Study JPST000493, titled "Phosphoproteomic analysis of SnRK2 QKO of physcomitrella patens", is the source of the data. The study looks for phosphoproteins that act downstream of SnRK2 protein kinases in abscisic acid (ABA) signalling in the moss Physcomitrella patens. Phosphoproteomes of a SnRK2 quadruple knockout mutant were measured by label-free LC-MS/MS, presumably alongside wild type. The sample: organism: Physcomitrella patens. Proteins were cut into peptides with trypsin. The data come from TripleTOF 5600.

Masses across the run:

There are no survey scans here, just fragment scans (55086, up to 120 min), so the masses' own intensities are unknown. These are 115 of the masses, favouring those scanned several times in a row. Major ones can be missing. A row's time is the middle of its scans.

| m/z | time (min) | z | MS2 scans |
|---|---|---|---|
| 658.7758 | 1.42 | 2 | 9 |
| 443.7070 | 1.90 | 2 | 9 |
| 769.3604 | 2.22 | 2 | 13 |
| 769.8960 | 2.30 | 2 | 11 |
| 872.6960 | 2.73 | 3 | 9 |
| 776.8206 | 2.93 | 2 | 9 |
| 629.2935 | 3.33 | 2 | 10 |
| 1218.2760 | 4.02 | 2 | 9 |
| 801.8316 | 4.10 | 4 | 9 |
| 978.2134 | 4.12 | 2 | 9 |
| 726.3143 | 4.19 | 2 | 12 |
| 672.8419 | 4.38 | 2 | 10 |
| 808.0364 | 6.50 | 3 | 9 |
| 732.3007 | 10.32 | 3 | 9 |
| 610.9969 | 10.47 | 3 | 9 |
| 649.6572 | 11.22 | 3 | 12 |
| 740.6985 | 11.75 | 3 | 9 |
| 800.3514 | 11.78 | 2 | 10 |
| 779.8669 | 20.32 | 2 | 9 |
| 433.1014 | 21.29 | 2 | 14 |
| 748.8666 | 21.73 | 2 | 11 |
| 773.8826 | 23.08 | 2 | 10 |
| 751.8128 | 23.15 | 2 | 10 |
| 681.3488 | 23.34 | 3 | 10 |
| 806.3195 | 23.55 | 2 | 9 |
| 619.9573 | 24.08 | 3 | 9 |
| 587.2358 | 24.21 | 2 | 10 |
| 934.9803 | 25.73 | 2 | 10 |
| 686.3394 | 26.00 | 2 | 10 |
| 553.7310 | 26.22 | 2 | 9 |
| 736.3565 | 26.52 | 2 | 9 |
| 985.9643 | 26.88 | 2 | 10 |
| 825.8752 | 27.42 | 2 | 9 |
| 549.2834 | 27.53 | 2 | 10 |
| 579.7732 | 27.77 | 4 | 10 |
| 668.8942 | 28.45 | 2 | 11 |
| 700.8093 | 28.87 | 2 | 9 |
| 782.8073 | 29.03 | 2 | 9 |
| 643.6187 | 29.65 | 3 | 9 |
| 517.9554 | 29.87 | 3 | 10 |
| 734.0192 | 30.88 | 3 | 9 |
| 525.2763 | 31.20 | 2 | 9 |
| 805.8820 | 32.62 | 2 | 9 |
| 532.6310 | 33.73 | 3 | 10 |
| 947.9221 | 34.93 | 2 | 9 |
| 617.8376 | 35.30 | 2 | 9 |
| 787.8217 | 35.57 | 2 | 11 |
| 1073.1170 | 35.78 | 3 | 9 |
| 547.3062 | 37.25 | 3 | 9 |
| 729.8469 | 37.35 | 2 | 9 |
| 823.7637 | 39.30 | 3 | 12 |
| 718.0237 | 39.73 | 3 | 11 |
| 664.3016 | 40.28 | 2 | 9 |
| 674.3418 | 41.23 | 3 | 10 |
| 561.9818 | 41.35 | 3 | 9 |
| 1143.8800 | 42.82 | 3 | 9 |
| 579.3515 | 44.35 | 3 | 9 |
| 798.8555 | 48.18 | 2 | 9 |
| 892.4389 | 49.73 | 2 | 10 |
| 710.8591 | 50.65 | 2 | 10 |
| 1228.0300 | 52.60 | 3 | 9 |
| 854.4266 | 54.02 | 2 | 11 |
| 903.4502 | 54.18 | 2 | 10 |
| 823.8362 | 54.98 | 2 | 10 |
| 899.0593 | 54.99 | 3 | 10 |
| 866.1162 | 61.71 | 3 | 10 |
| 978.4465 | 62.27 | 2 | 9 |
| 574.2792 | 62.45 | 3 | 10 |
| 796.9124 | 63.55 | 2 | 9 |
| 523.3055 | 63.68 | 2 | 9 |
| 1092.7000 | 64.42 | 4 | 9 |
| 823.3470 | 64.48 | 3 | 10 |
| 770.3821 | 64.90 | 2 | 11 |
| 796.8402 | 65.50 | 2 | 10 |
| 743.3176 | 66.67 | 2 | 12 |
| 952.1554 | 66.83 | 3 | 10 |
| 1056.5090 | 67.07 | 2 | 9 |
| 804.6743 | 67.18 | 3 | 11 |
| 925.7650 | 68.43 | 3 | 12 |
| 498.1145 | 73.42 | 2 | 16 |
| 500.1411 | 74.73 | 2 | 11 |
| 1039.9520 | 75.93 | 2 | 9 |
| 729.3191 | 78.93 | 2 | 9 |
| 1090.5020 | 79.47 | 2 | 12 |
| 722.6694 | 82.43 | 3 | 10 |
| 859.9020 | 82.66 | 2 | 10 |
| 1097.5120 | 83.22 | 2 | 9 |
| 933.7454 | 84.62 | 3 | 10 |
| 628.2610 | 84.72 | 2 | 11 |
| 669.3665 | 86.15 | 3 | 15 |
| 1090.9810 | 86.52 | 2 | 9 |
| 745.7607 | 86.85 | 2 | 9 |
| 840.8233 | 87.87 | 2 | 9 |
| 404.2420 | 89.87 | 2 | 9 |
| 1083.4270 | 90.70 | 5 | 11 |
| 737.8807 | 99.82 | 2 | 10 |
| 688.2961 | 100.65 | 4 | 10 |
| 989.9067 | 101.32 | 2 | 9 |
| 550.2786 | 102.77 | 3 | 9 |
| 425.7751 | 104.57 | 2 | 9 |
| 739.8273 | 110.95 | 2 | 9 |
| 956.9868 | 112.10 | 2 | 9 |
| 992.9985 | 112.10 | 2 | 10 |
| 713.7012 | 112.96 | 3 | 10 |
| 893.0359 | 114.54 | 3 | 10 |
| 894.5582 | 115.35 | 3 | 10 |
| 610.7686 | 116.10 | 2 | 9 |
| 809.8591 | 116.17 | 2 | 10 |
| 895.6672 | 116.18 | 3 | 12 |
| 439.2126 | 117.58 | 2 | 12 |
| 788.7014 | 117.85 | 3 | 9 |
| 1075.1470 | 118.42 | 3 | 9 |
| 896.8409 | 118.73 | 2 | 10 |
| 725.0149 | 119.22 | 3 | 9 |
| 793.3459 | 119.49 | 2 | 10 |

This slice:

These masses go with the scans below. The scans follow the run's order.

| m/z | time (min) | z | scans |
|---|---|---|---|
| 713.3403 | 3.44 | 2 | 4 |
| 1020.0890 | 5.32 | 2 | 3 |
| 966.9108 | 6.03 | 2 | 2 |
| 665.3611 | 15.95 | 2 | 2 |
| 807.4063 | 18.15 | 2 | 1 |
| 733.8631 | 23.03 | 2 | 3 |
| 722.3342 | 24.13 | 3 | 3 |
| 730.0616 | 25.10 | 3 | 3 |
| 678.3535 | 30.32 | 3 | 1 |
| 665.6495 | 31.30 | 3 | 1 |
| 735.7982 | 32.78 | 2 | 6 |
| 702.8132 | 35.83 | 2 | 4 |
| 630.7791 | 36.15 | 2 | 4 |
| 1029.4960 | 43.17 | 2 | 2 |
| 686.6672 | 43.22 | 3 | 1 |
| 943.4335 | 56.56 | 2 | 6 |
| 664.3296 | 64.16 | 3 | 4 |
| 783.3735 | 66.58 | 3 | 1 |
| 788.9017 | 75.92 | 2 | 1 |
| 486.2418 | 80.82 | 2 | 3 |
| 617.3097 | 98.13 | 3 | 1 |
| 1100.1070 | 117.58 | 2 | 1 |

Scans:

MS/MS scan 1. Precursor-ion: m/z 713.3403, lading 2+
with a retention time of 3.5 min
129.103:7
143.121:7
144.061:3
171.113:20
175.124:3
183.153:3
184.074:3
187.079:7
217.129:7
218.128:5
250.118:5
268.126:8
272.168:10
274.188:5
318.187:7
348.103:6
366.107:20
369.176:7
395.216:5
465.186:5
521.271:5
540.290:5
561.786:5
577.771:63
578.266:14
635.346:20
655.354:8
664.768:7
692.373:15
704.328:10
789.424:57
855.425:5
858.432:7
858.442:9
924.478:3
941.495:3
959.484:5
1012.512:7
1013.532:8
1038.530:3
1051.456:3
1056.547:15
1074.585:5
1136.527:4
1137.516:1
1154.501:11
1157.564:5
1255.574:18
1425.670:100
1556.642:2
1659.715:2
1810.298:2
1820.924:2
Peak assignments: y2+ 274.188; y5+ 635.346; y6+ 692.373; y7+ 789.424; y7++ 395.216; y10++ 577.771; y11+ 1255.574; b2+ 171.113; b10+ 1051.456; y4-NH3+ 521.271; y8-H3PO4+ 858.442; y9-H3PO4+ 959.484; y10-H3PO4+ 1056.547; p+ 1425.670; internal PTS[+79.9663] 366.107
Candidate: AVTPTS[+79.9663]PGPYTVR - probable

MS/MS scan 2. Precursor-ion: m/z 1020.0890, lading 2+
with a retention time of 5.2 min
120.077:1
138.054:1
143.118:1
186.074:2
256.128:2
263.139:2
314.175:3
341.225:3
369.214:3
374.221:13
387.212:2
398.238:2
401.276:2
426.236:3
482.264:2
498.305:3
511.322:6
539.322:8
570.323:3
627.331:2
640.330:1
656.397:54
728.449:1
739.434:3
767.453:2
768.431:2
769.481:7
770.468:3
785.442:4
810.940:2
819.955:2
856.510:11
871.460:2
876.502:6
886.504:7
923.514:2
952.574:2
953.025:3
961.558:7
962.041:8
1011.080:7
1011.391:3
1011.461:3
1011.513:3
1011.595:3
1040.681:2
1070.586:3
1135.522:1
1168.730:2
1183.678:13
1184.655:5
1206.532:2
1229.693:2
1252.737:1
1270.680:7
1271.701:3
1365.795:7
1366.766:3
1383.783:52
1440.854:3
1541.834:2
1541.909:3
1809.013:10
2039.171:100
Peak assignments: y4+ 401.276; y7+ 656.397; y8+ 769.481; y9+ 856.510; y12+ 1168.730; y15+ 1440.854; y16+ 1541.909; b3+ 314.175; b9+ 871.460; b11+ 1070.586; b12+ 1183.678; b13+ 1270.680; b14+ 1383.783; b17++ 819.955; b18++ 876.502; b19+ 1809.013; b20++ 961.558; y20-NH3++ 962.041; b13-NH3++ 627.331; b14-H2O+ 1365.795; b14-NH3+ 1366.766; b17-H2O++ 810.940; b20-NH3++ 953.025; p-H2O++ 1011.080; p-NH3++ 1011.595; p+ 2039.171; internal PTG 256.128; internal LPTG 369.214; internal PTGLG 426.236; internal PTGLGI 539.322
Candidate: VDVALTGSQKALSLPTGLGIV - confident

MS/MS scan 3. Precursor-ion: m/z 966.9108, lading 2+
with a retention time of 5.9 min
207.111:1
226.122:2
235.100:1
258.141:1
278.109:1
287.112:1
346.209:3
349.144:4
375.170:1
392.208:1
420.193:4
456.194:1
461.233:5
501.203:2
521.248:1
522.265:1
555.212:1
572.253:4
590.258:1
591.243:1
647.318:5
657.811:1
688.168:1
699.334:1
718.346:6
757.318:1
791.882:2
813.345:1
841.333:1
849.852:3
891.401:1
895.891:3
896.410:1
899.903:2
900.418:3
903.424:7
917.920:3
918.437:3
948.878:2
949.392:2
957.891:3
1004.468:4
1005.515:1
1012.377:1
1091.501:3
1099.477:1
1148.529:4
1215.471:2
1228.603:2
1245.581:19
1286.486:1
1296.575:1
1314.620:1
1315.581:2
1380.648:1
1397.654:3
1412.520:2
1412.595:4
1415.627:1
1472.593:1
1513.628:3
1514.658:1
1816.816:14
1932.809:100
Peak assignments: y3+ 346.209; y4+ 461.233; y5+ 647.318; y6+ 718.346; y8+ 903.424; y9+ 1004.468; y10+ 1091.501; y11+ 1148.529; y12+ 1245.581; y13+ 1412.595; y14+ 1513.628; y14++ 757.318; y16++ 849.852; b3+ 349.144; b4+ 420.193; b12+ 1215.471; b13+ 1286.486; b14+ 1472.593; y2-NH3+ 258.141; y13-H3PO4+ 1314.620; y13-H3PO4++ 657.811; y14-H3PO4+ 1415.627; y16-NH3++ 841.333; b6-H3PO4+ 590.258; b10-H2O+ 1012.377; a2+ 207.111; p-H3PO4++ 917.920; p-H2O++ 957.891; p+ 1932.809; internal QAWD 501.203
Candidate: AYNATS[+79.9663]PGSTGQAWDAQK - confident

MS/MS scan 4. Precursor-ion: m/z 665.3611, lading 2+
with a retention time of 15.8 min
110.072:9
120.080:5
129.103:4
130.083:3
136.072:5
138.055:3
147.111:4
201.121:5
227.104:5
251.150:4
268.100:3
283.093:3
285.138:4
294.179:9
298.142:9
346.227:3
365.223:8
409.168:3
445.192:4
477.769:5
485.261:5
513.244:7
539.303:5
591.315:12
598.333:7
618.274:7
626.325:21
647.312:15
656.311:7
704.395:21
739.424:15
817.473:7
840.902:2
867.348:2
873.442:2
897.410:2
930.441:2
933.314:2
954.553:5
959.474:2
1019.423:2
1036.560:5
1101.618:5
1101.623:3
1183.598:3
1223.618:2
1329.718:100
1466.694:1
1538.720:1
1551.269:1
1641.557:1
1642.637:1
Peak assignments: y1+ 147.111; y2+ 294.179; y3+ 365.223; y5+ 591.315; y6+ 704.395; y7+ 817.473; y8+ 954.553; y8++ 477.769; y9+ 1101.618; b4+ 513.244; b5+ 626.325; b6+ 739.424; b9+ 1036.560; b10+ 1183.598; y1-H2O+ 129.103; a2+ 201.121; a5+ 598.333; p+ 1329.718; imm(H) 110.072; imm(F) 120.080
Candidate: DLFHLLPEAFK - confident

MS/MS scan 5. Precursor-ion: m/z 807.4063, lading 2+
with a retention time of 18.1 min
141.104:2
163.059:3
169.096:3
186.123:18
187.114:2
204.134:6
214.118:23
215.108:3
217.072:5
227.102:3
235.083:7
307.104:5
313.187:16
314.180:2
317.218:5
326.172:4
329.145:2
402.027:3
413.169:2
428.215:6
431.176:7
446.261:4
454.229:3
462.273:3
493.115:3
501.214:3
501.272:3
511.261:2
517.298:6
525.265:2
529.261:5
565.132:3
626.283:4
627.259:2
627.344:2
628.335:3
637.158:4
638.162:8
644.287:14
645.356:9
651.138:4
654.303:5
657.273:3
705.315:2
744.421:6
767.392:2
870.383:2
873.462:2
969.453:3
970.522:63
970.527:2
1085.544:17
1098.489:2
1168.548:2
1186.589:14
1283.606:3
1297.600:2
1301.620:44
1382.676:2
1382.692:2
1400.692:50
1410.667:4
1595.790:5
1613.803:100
Peak assignments: y2+ 204.134; y3+ 317.218; y4+ 446.261; y5+ 517.298; y6+ 645.356; y7+ 744.421; y8+ 873.462; y9+ 970.522; y10+ 1085.544; y11+ 1186.589; y12+ 1301.620; y13+ 1400.692; b2+ 214.118; b3+ 313.187; b4+ 428.215; b5+ 529.261; b6+ 644.287; b8+ 870.383; b9+ 969.453; b11+ 1168.548; b12+ 1297.600; b13+ 1410.667; y6-H2O+ 627.344; y6-NH3+ 628.335; y12-H2O+ 1283.606; y13-H2O+ 1382.676; b6-H2O+ 626.283; b6-NH3+ 627.259; a2+ 186.123; p+ 1613.803; internal PE 227.102; internal PEV 326.172; internal QAE 329.145; internal VDTD 431.176; internal PEVQ 454.229; internal PEVQA 525.265
Candidate: NVVDTDPEVQAEIGK - confident

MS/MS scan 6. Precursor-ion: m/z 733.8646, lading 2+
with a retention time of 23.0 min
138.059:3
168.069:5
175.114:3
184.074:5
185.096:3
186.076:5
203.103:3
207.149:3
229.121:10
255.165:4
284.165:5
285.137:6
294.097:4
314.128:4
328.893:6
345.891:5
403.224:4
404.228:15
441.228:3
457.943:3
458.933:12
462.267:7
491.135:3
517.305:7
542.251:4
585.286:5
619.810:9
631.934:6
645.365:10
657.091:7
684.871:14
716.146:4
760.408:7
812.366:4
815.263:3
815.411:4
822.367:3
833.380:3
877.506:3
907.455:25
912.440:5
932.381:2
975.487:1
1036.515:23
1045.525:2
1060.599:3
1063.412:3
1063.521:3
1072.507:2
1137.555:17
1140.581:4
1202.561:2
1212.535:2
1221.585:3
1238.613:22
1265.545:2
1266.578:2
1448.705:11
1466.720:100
Peak assignments: y4+ 404.228; y5+ 517.305; y6+ 645.365; y7+ 760.408; y8+ 907.455; y9+ 1036.515; y10+ 1137.555; y11+ 1238.613; y11++ 619.810; b2+ 229.121; b7+ 822.367; b9+ 1063.521; b11+ 1221.585; b5-H2O+ 542.251; b8-H2O+ 932.381; p+ 1466.720
Candidate: VETTEFDQLGTAR - probable

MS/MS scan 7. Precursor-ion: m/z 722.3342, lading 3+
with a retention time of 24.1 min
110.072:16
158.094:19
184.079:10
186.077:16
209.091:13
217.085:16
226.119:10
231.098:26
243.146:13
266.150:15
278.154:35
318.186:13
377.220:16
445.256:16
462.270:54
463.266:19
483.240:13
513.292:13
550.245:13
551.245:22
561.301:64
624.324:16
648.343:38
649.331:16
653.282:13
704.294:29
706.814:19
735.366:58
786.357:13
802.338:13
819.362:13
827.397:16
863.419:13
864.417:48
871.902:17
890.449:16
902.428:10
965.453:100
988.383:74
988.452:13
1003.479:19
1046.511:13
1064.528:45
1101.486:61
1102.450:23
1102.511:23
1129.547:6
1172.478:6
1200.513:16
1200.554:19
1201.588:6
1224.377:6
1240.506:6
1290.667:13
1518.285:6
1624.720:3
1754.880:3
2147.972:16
Peak assignments: y2+ 278.154; y3+ 377.220; y5+ 561.301; y6+ 648.343; y7+ 735.366; y8+ 864.417; y9+ 965.453; y9++ 483.240; y10+ 1064.528; b10+ 988.383; b11+ 1101.486; b11++ 551.245; b12+ 1200.554; y10-H2O+ 1046.511; b6-H3PO4+ 550.245; b9-H3PO4+ 819.362; b11-H3PO4+ 1003.479; b14-H2O++ 706.814; a2+ 158.094; internal TE 231.098; imm(H) 110.072
Candidate: NAGS[+79.9663]THPTAALVTESSPSVMK - possible; alternatively NAGST[+79.9663]HPTAALVTESSPSVMK - unlikely; alternatively NAGSTHPT[+79.9663]AALVTESSPSVMK - unlikely

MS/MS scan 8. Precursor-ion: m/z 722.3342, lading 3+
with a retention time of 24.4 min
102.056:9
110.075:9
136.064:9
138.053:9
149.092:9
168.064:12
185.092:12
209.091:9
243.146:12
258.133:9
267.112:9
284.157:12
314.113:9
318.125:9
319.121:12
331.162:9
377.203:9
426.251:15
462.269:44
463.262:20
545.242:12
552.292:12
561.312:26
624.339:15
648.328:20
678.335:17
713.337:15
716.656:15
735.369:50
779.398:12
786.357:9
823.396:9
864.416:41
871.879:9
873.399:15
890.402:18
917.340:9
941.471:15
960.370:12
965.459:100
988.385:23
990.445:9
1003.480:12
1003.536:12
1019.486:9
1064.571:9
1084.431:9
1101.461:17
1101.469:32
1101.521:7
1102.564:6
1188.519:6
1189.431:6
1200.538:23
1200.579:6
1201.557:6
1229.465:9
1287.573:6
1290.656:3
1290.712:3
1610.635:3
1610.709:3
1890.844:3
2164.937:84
Peak assignments: y5+ 561.312; y6+ 648.328; y7+ 735.369; y8+ 864.416; y9+ 965.459; y19++ 990.445; b9+ 917.340; b10+ 988.385; b11+ 1101.469; b12+ 1200.538; y19-H3PO4++ 941.471; b10-H3PO4+ 890.402; b11-H3PO4+ 1003.480; b11-NH3+ 1084.431; b12-H3PO4+ 1102.564; p-NH3+++ 716.656; internal SP 185.092; imm(E) 102.056
Candidate: NAGSTHPT[+79.9663]AALVTESSPSVMK - unlikely; alternatively NAGST[+79.9663]HPTAALVTESSPSVMK - unlikely; alternatively NAGS[+79.9663]THPTAALVTESSPSVMK - unlikely

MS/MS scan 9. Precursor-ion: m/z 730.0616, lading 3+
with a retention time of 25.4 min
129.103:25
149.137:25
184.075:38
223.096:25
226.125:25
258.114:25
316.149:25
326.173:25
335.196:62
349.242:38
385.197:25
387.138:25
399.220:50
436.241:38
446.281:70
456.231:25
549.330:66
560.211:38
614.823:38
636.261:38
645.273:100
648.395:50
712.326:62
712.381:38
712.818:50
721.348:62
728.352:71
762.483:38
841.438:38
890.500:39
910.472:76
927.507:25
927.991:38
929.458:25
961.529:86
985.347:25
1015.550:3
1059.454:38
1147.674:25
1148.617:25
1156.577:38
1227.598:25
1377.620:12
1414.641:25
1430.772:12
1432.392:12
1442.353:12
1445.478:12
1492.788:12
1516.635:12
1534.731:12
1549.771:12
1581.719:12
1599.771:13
Peak assignments: y3+ 335.196; y4+ 436.241; y5+ 549.330; y6+ 648.395; b6+ 728.352; b7+ 841.438; b10+ 1156.577; b11+ 1227.598; b17++ 927.507; y1-H2O+ 129.103; y10-NH3+ 1015.550; b8-H2O+ 910.472; b8-NH3++ 456.231; internal SLD 316.149
Candidate: RIEAEELSLDAAELVITSTK - probable

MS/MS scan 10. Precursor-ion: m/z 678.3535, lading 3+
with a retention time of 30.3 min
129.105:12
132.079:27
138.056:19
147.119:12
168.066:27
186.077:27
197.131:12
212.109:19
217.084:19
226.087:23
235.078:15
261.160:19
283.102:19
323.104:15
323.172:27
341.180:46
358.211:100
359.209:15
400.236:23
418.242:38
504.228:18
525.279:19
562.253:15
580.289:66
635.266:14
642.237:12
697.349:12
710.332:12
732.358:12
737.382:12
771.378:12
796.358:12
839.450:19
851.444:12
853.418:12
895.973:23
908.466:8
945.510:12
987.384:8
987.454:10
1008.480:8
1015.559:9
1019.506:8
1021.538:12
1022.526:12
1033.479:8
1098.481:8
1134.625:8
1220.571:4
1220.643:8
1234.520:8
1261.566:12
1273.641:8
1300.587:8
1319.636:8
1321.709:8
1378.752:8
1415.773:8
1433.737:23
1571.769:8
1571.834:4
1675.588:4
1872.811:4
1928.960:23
Peak assignments: y2+ 261.160; y3+ 358.211; y12+ 1321.709; y13+ 1378.752; y17++ 895.973; b10+ 1019.506; b14++ 732.358; y3-NH3+ 341.180; b2-NH3+ 226.087
Candidate: NQNGQLGLGHTEDVLVPNK - probable

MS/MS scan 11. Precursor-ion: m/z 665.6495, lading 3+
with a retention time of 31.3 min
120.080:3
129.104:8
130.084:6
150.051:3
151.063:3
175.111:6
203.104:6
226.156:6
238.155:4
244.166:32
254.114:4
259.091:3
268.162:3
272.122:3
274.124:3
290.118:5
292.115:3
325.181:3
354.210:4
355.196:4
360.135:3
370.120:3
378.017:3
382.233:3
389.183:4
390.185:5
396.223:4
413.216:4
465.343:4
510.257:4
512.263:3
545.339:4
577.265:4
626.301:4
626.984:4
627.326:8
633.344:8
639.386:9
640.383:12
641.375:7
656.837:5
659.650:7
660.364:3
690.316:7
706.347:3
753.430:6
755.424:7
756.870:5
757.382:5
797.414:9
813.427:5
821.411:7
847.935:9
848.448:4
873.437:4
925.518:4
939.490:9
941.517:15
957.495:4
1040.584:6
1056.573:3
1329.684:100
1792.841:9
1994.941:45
Peak assignments: y2+ 244.166; y5+ 545.339; y6+ 660.364; y7+ 797.414; y8+ 925.518; y12++ 706.347; y13++ 756.870; y14++ 813.427; y15+ 1792.841; b2+ 203.104; y1-H2O+ 129.104; y1-NH3+ 130.084; y2-H2O+ 226.156; y15-H3PO4++ 847.935; b3-H3PO4+ 272.122; p-H2O+++ 659.650; p+ 1994.941
Candidate: TTS[+79.9663]LTEEEVKHDLSTPK - confident

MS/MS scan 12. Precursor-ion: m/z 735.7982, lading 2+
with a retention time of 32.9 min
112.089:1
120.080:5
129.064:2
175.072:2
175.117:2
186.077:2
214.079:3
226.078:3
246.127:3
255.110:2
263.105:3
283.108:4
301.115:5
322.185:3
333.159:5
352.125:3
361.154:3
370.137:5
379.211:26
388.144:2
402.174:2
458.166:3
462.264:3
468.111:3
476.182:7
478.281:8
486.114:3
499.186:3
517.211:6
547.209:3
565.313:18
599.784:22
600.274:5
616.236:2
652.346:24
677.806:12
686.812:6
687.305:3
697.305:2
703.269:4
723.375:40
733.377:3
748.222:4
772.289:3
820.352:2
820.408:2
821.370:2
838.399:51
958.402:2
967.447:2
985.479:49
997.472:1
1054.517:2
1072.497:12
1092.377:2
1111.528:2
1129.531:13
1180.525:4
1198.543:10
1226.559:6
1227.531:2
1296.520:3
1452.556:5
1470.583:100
Peak assignments: y1+ 175.117; y2+ 322.185; y3+ 379.211; y4+ 478.281; y5+ 565.313; y6+ 652.346; y7+ 723.375; y8+ 838.399; y9+ 985.479; y10+ 1072.497; y11+ 1129.531; y12+ 1296.520; b2+ 175.072; b5+ 486.114; b7+ 748.222; b11+ 1092.377; y8-H2O+ 820.408; y8-NH3+ 821.370; y9-H2O+ 967.447; y11-H2O+ 1111.528; y12-H3PO4+ 1198.543; y12-H3PO4++ 599.784; b4-H3PO4+ 301.115; b5-H3PO4+ 388.144; b5-H2O+ 468.111; p-H3PO4++ 686.812; p+ 1470.583; internal FD 263.105; imm(F) 120.080
Candidate: SSS[+79.9663]GSFDASSVGFR - confident

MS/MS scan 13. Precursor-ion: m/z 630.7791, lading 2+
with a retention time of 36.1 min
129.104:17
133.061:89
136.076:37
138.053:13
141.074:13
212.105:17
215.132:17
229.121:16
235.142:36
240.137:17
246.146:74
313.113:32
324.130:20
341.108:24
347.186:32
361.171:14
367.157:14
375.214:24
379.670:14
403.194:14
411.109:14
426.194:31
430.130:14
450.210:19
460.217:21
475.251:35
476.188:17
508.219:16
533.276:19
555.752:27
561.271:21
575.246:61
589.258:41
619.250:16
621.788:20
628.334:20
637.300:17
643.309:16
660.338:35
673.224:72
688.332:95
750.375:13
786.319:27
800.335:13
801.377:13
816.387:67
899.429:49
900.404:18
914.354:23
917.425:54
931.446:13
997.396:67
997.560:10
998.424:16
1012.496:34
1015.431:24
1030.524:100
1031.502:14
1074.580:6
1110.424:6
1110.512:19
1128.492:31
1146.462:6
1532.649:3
Peak assignments: -
Candidate: unknown

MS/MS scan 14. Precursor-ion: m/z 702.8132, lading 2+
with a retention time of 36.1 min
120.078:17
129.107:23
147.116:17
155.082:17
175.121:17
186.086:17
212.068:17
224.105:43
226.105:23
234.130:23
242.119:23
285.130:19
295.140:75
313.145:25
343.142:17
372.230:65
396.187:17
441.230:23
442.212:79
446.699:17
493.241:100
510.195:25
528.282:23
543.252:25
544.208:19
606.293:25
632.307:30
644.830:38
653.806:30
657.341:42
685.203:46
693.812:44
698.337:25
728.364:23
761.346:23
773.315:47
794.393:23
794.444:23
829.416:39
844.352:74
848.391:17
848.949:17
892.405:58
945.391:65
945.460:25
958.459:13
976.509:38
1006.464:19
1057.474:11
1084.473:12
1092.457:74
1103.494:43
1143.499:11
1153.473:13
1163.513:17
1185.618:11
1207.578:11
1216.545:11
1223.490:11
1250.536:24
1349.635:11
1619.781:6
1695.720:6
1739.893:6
Peak assignments: y3+ 372.230; y6+ 773.315; y7+ 844.352; y8+ 945.391; y9+ 1092.457; y10+ 1163.513; y11+ 1250.536; b2+ 155.082; b4+ 313.145; b7+ 632.307; y5-H3PO4+ 528.282; b3-H2O+ 224.105; b4-H2O+ 295.140; b5-H2O+ 442.212; b6-H2O+ 543.252; b8-H2O+ 761.346; b9-H2O+ 848.391; p-H2O++ 693.812; imm(F) 120.078
Candidate: GPSAFTAFSS[+79.9663]PQK - probable; alternatively GPSAFTAFS[+79.9663]SPQK - unlikely

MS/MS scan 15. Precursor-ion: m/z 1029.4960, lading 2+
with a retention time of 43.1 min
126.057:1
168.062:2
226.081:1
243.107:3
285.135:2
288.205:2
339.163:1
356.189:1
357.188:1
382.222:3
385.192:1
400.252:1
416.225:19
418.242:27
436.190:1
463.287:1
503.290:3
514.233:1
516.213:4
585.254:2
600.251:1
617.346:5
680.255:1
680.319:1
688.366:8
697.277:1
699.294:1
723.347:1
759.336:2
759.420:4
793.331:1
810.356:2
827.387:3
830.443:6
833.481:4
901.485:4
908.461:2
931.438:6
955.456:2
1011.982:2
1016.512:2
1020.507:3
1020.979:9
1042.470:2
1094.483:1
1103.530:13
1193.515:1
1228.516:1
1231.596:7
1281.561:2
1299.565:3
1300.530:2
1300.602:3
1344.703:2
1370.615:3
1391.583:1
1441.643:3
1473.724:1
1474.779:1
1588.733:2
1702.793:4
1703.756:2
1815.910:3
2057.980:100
Peak assignments: y2+ 288.205; y4+ 503.290; y5+ 617.346; y6+ 688.366; y7+ 759.420; y8+ 830.443; y9+ 901.485; y10+ 1016.512; y11+ 1103.530; y12+ 1231.596; y13+ 1344.703; y14+ 1473.724; y15+ 1588.733; y16+ 1702.793; y17+ 1815.910; y17++ 908.461; b2+ 243.107; b3+ 356.189; b5+ 585.254; b7+ 827.387; b8+ 955.456; b9+ 1042.470; b12+ 1299.565; b13+ 1370.615; b14+ 1441.643; b2-NH3+ 226.081; b3-NH3+ 339.163; b6-NH3+ 697.277; b7-NH3+ 810.356; b12-H2O+ 1281.561; p-H2O++ 1020.507; p-NH3++ 1020.979; p+ 2057.980
Candidate: NQLNDELQSDAAAANTNIR - confident

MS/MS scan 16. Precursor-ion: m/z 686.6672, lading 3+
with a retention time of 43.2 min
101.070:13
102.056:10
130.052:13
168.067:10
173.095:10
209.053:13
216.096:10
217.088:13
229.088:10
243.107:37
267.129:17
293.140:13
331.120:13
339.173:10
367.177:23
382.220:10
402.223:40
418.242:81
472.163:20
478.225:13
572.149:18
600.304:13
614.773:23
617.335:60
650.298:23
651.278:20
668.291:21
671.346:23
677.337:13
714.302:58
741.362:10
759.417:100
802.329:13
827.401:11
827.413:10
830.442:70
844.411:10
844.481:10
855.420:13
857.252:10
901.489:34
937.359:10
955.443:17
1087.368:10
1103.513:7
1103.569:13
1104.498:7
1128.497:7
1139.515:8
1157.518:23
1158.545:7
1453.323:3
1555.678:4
Same neutral mass as scan 15, in a different charge state and at about the same time. The peaks in common include scan 15's b2+, b7+, b8+, y5+, y7+, y8+ and y9+.
Peak assignments: y5+ 617.335; y7+ 759.417; y8+ 830.442; y9+ 901.489; b2+ 243.107; b6+ 714.302; b7+ 827.401; b8+ 955.443; b10+ 1157.518; b15+ 1555.678; y5-NH3+ 600.304; y6-NH3+ 671.346; b3-NH3+ 339.173; b10-H2O+ 1139.515; internal QS 216.096; imm(Q) 101.070; imm(E) 102.056
Candidate: NQLNDELQSDAAAANTNIR - confident

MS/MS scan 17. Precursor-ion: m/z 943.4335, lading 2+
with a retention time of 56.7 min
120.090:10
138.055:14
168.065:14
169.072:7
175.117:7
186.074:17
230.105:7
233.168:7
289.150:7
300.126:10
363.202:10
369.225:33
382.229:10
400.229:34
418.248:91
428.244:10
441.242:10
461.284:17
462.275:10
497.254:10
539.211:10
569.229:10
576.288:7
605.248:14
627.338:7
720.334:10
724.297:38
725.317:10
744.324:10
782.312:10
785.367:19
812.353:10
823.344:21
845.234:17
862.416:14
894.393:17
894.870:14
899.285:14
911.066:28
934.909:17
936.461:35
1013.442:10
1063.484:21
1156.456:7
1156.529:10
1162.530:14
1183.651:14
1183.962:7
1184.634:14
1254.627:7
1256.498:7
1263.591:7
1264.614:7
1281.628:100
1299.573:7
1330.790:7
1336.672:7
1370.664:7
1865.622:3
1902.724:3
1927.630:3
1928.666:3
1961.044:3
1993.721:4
Peak assignments: y1+ 175.117; y3+ 369.225; y6+ 724.297; y8+ 936.461; y11+ 1281.628; b6+ 605.248; b10+ 1063.484; b12+ 1263.591; y11-H3PO4+ 1183.651; y11-NH3+ 1264.614; p-NH3++ 934.909
Candidate: STEESAPTFLVTSS[+79.9663]PPR - likely; alternatively STEESAPTFLVT[+79.9663]SSPPR - unlikely; alternatively STEESAPTFLVTS[+79.9663]SPPR - unlikely

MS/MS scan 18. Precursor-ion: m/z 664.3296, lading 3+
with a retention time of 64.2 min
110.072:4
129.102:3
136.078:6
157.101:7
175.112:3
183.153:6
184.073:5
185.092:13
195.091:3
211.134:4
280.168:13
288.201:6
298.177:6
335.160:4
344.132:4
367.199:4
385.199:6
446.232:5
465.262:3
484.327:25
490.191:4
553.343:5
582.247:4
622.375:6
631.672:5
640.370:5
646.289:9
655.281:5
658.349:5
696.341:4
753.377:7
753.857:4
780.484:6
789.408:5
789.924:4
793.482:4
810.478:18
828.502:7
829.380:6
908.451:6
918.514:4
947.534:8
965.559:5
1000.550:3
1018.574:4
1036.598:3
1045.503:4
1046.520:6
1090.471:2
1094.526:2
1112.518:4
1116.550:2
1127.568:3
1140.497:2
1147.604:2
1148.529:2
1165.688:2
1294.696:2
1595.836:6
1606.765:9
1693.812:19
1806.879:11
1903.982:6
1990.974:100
Peak assignments: y2+ 288.201; y4+ 484.327; y8+ 908.451; y9+ 1045.503; y10+ 1116.550; y12++ 696.341; y14++ 753.377; y15+ 1606.765; y16+ 1693.812; y17+ 1806.879; b2+ 185.092; b3+ 298.177; b4+ 385.199; y5-H3PO4+ 553.343; y6-H3PO4+ 640.370; y8-H3PO4+ 810.478; y9-H3PO4+ 947.534; y10-H3PO4+ 1018.574; y16-H3PO4+ 1595.836; b3-H2O+ 280.168; b4-H2O+ 367.199; b16-H3PO4++ 753.857; p-H3PO4+++ 631.672; p+ 1990.974; imm(H) 110.072
Candidate: SPLSTGGQFAHGLSS[+79.9663]PVLR - probable

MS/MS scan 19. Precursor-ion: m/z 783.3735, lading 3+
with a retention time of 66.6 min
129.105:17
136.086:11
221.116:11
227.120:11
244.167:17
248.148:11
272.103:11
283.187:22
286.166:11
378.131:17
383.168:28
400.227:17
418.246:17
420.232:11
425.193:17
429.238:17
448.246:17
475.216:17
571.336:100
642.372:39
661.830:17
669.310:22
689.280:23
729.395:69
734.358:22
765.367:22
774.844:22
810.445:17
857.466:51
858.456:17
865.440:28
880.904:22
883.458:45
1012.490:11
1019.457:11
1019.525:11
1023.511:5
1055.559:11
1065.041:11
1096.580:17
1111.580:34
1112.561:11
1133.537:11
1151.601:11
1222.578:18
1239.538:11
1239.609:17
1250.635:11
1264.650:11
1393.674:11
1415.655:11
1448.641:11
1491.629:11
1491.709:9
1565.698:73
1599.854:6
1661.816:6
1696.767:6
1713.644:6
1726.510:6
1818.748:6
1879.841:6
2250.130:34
Peak assignments: y4+ 571.336; y4++ 286.166; y5+ 642.372; y6+ 729.395; y7+ 857.466; y7++ 429.238; y12++ 669.310; y19++ 1019.457; b10+ 883.458; b16+ 1491.629; y7-H2O++ 420.232; y11-H3PO4+ 1111.580; y12-H3PO4+ 1239.609; y13-NH3+ 1448.641; b10-H2O+ 865.440; b16-H3PO4+ 1393.674
Candidate: GPGVSEGSLVQQGS[+79.9663]GAQSAPIWR - probable

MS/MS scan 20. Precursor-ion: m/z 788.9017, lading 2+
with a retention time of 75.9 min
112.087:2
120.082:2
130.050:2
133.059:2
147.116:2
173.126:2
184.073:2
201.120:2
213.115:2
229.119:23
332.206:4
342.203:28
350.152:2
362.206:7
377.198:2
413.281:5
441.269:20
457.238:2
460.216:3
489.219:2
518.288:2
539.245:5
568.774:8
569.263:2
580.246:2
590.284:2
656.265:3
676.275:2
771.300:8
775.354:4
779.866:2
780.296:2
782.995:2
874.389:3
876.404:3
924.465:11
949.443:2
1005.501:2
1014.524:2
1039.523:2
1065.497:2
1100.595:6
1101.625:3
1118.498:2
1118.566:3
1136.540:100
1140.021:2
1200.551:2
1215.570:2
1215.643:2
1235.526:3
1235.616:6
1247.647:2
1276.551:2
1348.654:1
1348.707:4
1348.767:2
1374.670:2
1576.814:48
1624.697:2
Peak assignments: y3+ 362.206; y5+ 518.288; y8+ 924.465; y10+ 1136.540; y10++ 568.774; y11+ 1235.616; y12+ 1348.707; b2+ 229.119; b3+ 342.203; b4+ 441.269; a2+ 201.120; p+ 1576.814; internal PDFQMG 676.275; imm(F) 120.082
Candidate: VEIVPDFQMGVTNK - probable

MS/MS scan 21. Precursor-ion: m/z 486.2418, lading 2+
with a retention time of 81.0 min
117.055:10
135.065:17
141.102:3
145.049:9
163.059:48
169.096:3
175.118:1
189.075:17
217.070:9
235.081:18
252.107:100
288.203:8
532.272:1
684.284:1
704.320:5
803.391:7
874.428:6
Peak assignments: y1+ 175.118; y2+ 288.203; y4+ 532.272; y7+ 803.391; y8+ 874.428; b2+ 169.096; b7+ 684.284; a2+ 141.102
Candidate: PAAAEEDIR - probable

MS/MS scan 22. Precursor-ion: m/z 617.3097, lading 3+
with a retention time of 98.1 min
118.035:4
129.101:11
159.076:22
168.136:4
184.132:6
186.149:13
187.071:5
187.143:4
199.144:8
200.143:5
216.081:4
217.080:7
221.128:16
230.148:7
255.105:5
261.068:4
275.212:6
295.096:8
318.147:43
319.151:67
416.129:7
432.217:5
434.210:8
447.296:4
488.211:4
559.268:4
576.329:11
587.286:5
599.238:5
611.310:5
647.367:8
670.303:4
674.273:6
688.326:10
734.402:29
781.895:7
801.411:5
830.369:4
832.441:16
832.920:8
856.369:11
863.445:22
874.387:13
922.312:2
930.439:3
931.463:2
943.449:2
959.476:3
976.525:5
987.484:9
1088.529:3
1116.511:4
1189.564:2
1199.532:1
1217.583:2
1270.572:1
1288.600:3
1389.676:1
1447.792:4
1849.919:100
Peak assignments: y2+ 275.212; y4+ 447.296; y5+ 576.329; y6+ 647.367; y7+ 734.402; y8+ 863.445; y9+ 976.525; y13+ 1447.792; y14++ 781.895; y15++ 832.441; b2+ 187.071; b6+ 674.273; b8+ 874.387; b9+ 987.484; b10+ 1116.511; y1-H2O+ 129.101; b8-H2O+ 856.369; a2+ 159.076; a9+ 959.476; p-H2O+++ 611.310; p+ 1849.919; internal TDDR 488.211
Candidate: DATDDRVTIESAEATKK - confident

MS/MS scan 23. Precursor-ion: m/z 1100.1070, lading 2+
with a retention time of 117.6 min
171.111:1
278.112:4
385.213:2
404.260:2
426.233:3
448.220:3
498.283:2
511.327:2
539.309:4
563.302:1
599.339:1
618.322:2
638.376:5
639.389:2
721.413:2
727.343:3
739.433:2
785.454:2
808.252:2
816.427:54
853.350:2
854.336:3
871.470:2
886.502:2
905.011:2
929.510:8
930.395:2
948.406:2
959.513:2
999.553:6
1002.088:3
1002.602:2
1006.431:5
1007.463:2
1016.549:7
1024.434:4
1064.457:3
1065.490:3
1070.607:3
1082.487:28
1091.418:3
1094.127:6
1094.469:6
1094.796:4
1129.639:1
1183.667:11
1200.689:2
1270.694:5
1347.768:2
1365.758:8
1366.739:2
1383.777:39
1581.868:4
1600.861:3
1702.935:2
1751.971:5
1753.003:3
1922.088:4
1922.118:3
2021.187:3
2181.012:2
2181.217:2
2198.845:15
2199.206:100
Compared with scan 2, the neutral mass is about 160.04 Da heavier. Recurring here: scan 2's b12+, b13+ and b14+. Shifted by that mass: that scan's y7+ to 816.427 (y8+ here), y8+ to 929.510 (y9+ here), y9+ to 1016.549 (y10+ here), y15+ to 1600.861 (y16+ here).
Peak assignments: y2+ 278.112; y4+ 448.220; y6+ 618.322; y8+ 816.427; y9+ 929.510; y10+ 1016.549; y11+ 1129.639; y12+ 1200.689; y16+ 1600.861; b4+ 385.213; b5+ 498.283; b6+ 599.339; b10+ 999.553; b12+ 1183.667; b13+ 1270.694; b14+ 1383.777; b16+ 1581.868; b18+ 1751.971; b19++ 905.011; b20+ 1922.088; b21+ 2021.187; b14-H2O+ 1365.758; b14-NH3+ 1366.739; b21-H2O++ 1002.088; p+ 2199.206; internal VA 171.111; internal PTGLG 426.233
Candidate: VDVALTGSQKALSLPTGLGIVC[+57.0215] - confident

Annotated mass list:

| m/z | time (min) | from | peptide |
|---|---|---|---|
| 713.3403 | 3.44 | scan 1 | AVTPTS[+79.9663]PGPYTVR |
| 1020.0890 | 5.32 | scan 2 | VDVALTGSQKALSLPTGLGIV |
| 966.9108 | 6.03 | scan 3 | AYNATS[+79.9663]PGSTGQAWDAQK |
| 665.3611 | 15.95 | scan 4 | DLFHLLPEAFK |
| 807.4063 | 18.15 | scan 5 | NVVDTDPEVQAEIGK |
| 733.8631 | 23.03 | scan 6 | VETTEFDQLGTAR |
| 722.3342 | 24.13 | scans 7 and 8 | NAGS[+79.9663]THPTAALVTESSPSVMK (site uncertain) |
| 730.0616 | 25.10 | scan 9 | RIEAEELSLDAAELVITSTK |
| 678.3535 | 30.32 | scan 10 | NQNGQLGLGHTEDVLVPNK |
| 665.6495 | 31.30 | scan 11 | TTS[+79.9663]LTEEEVKHDLSTPK |
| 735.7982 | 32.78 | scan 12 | SSS[+79.9663]GSFDASSVGFR |
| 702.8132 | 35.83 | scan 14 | GPSAFTAFSS[+79.9663]PQK (site uncertain) |
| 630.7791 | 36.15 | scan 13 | not assigned |
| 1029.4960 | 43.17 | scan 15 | NQLNDELQSDAAAANTNIR |
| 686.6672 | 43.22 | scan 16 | NQLNDELQSDAAAANTNIR |
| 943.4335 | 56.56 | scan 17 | STEESAPTFLVTSS[+79.9663]PPR (site uncertain) |
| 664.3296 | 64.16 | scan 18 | SPLSTGGQFAHGLSS[+79.9663]PVLR |
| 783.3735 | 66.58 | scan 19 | GPGVSEGSLVQQGS[+79.9663]GAQSAPIWR |
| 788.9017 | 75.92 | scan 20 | VEIVPDFQMGVTNK |
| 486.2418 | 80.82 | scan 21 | PAAAEEDIR |
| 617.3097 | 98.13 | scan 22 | DATDDRVTIESAEATKK |
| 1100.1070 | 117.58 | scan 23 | VDVALTGSQKALSLPTGLGIVC[+57.0215] |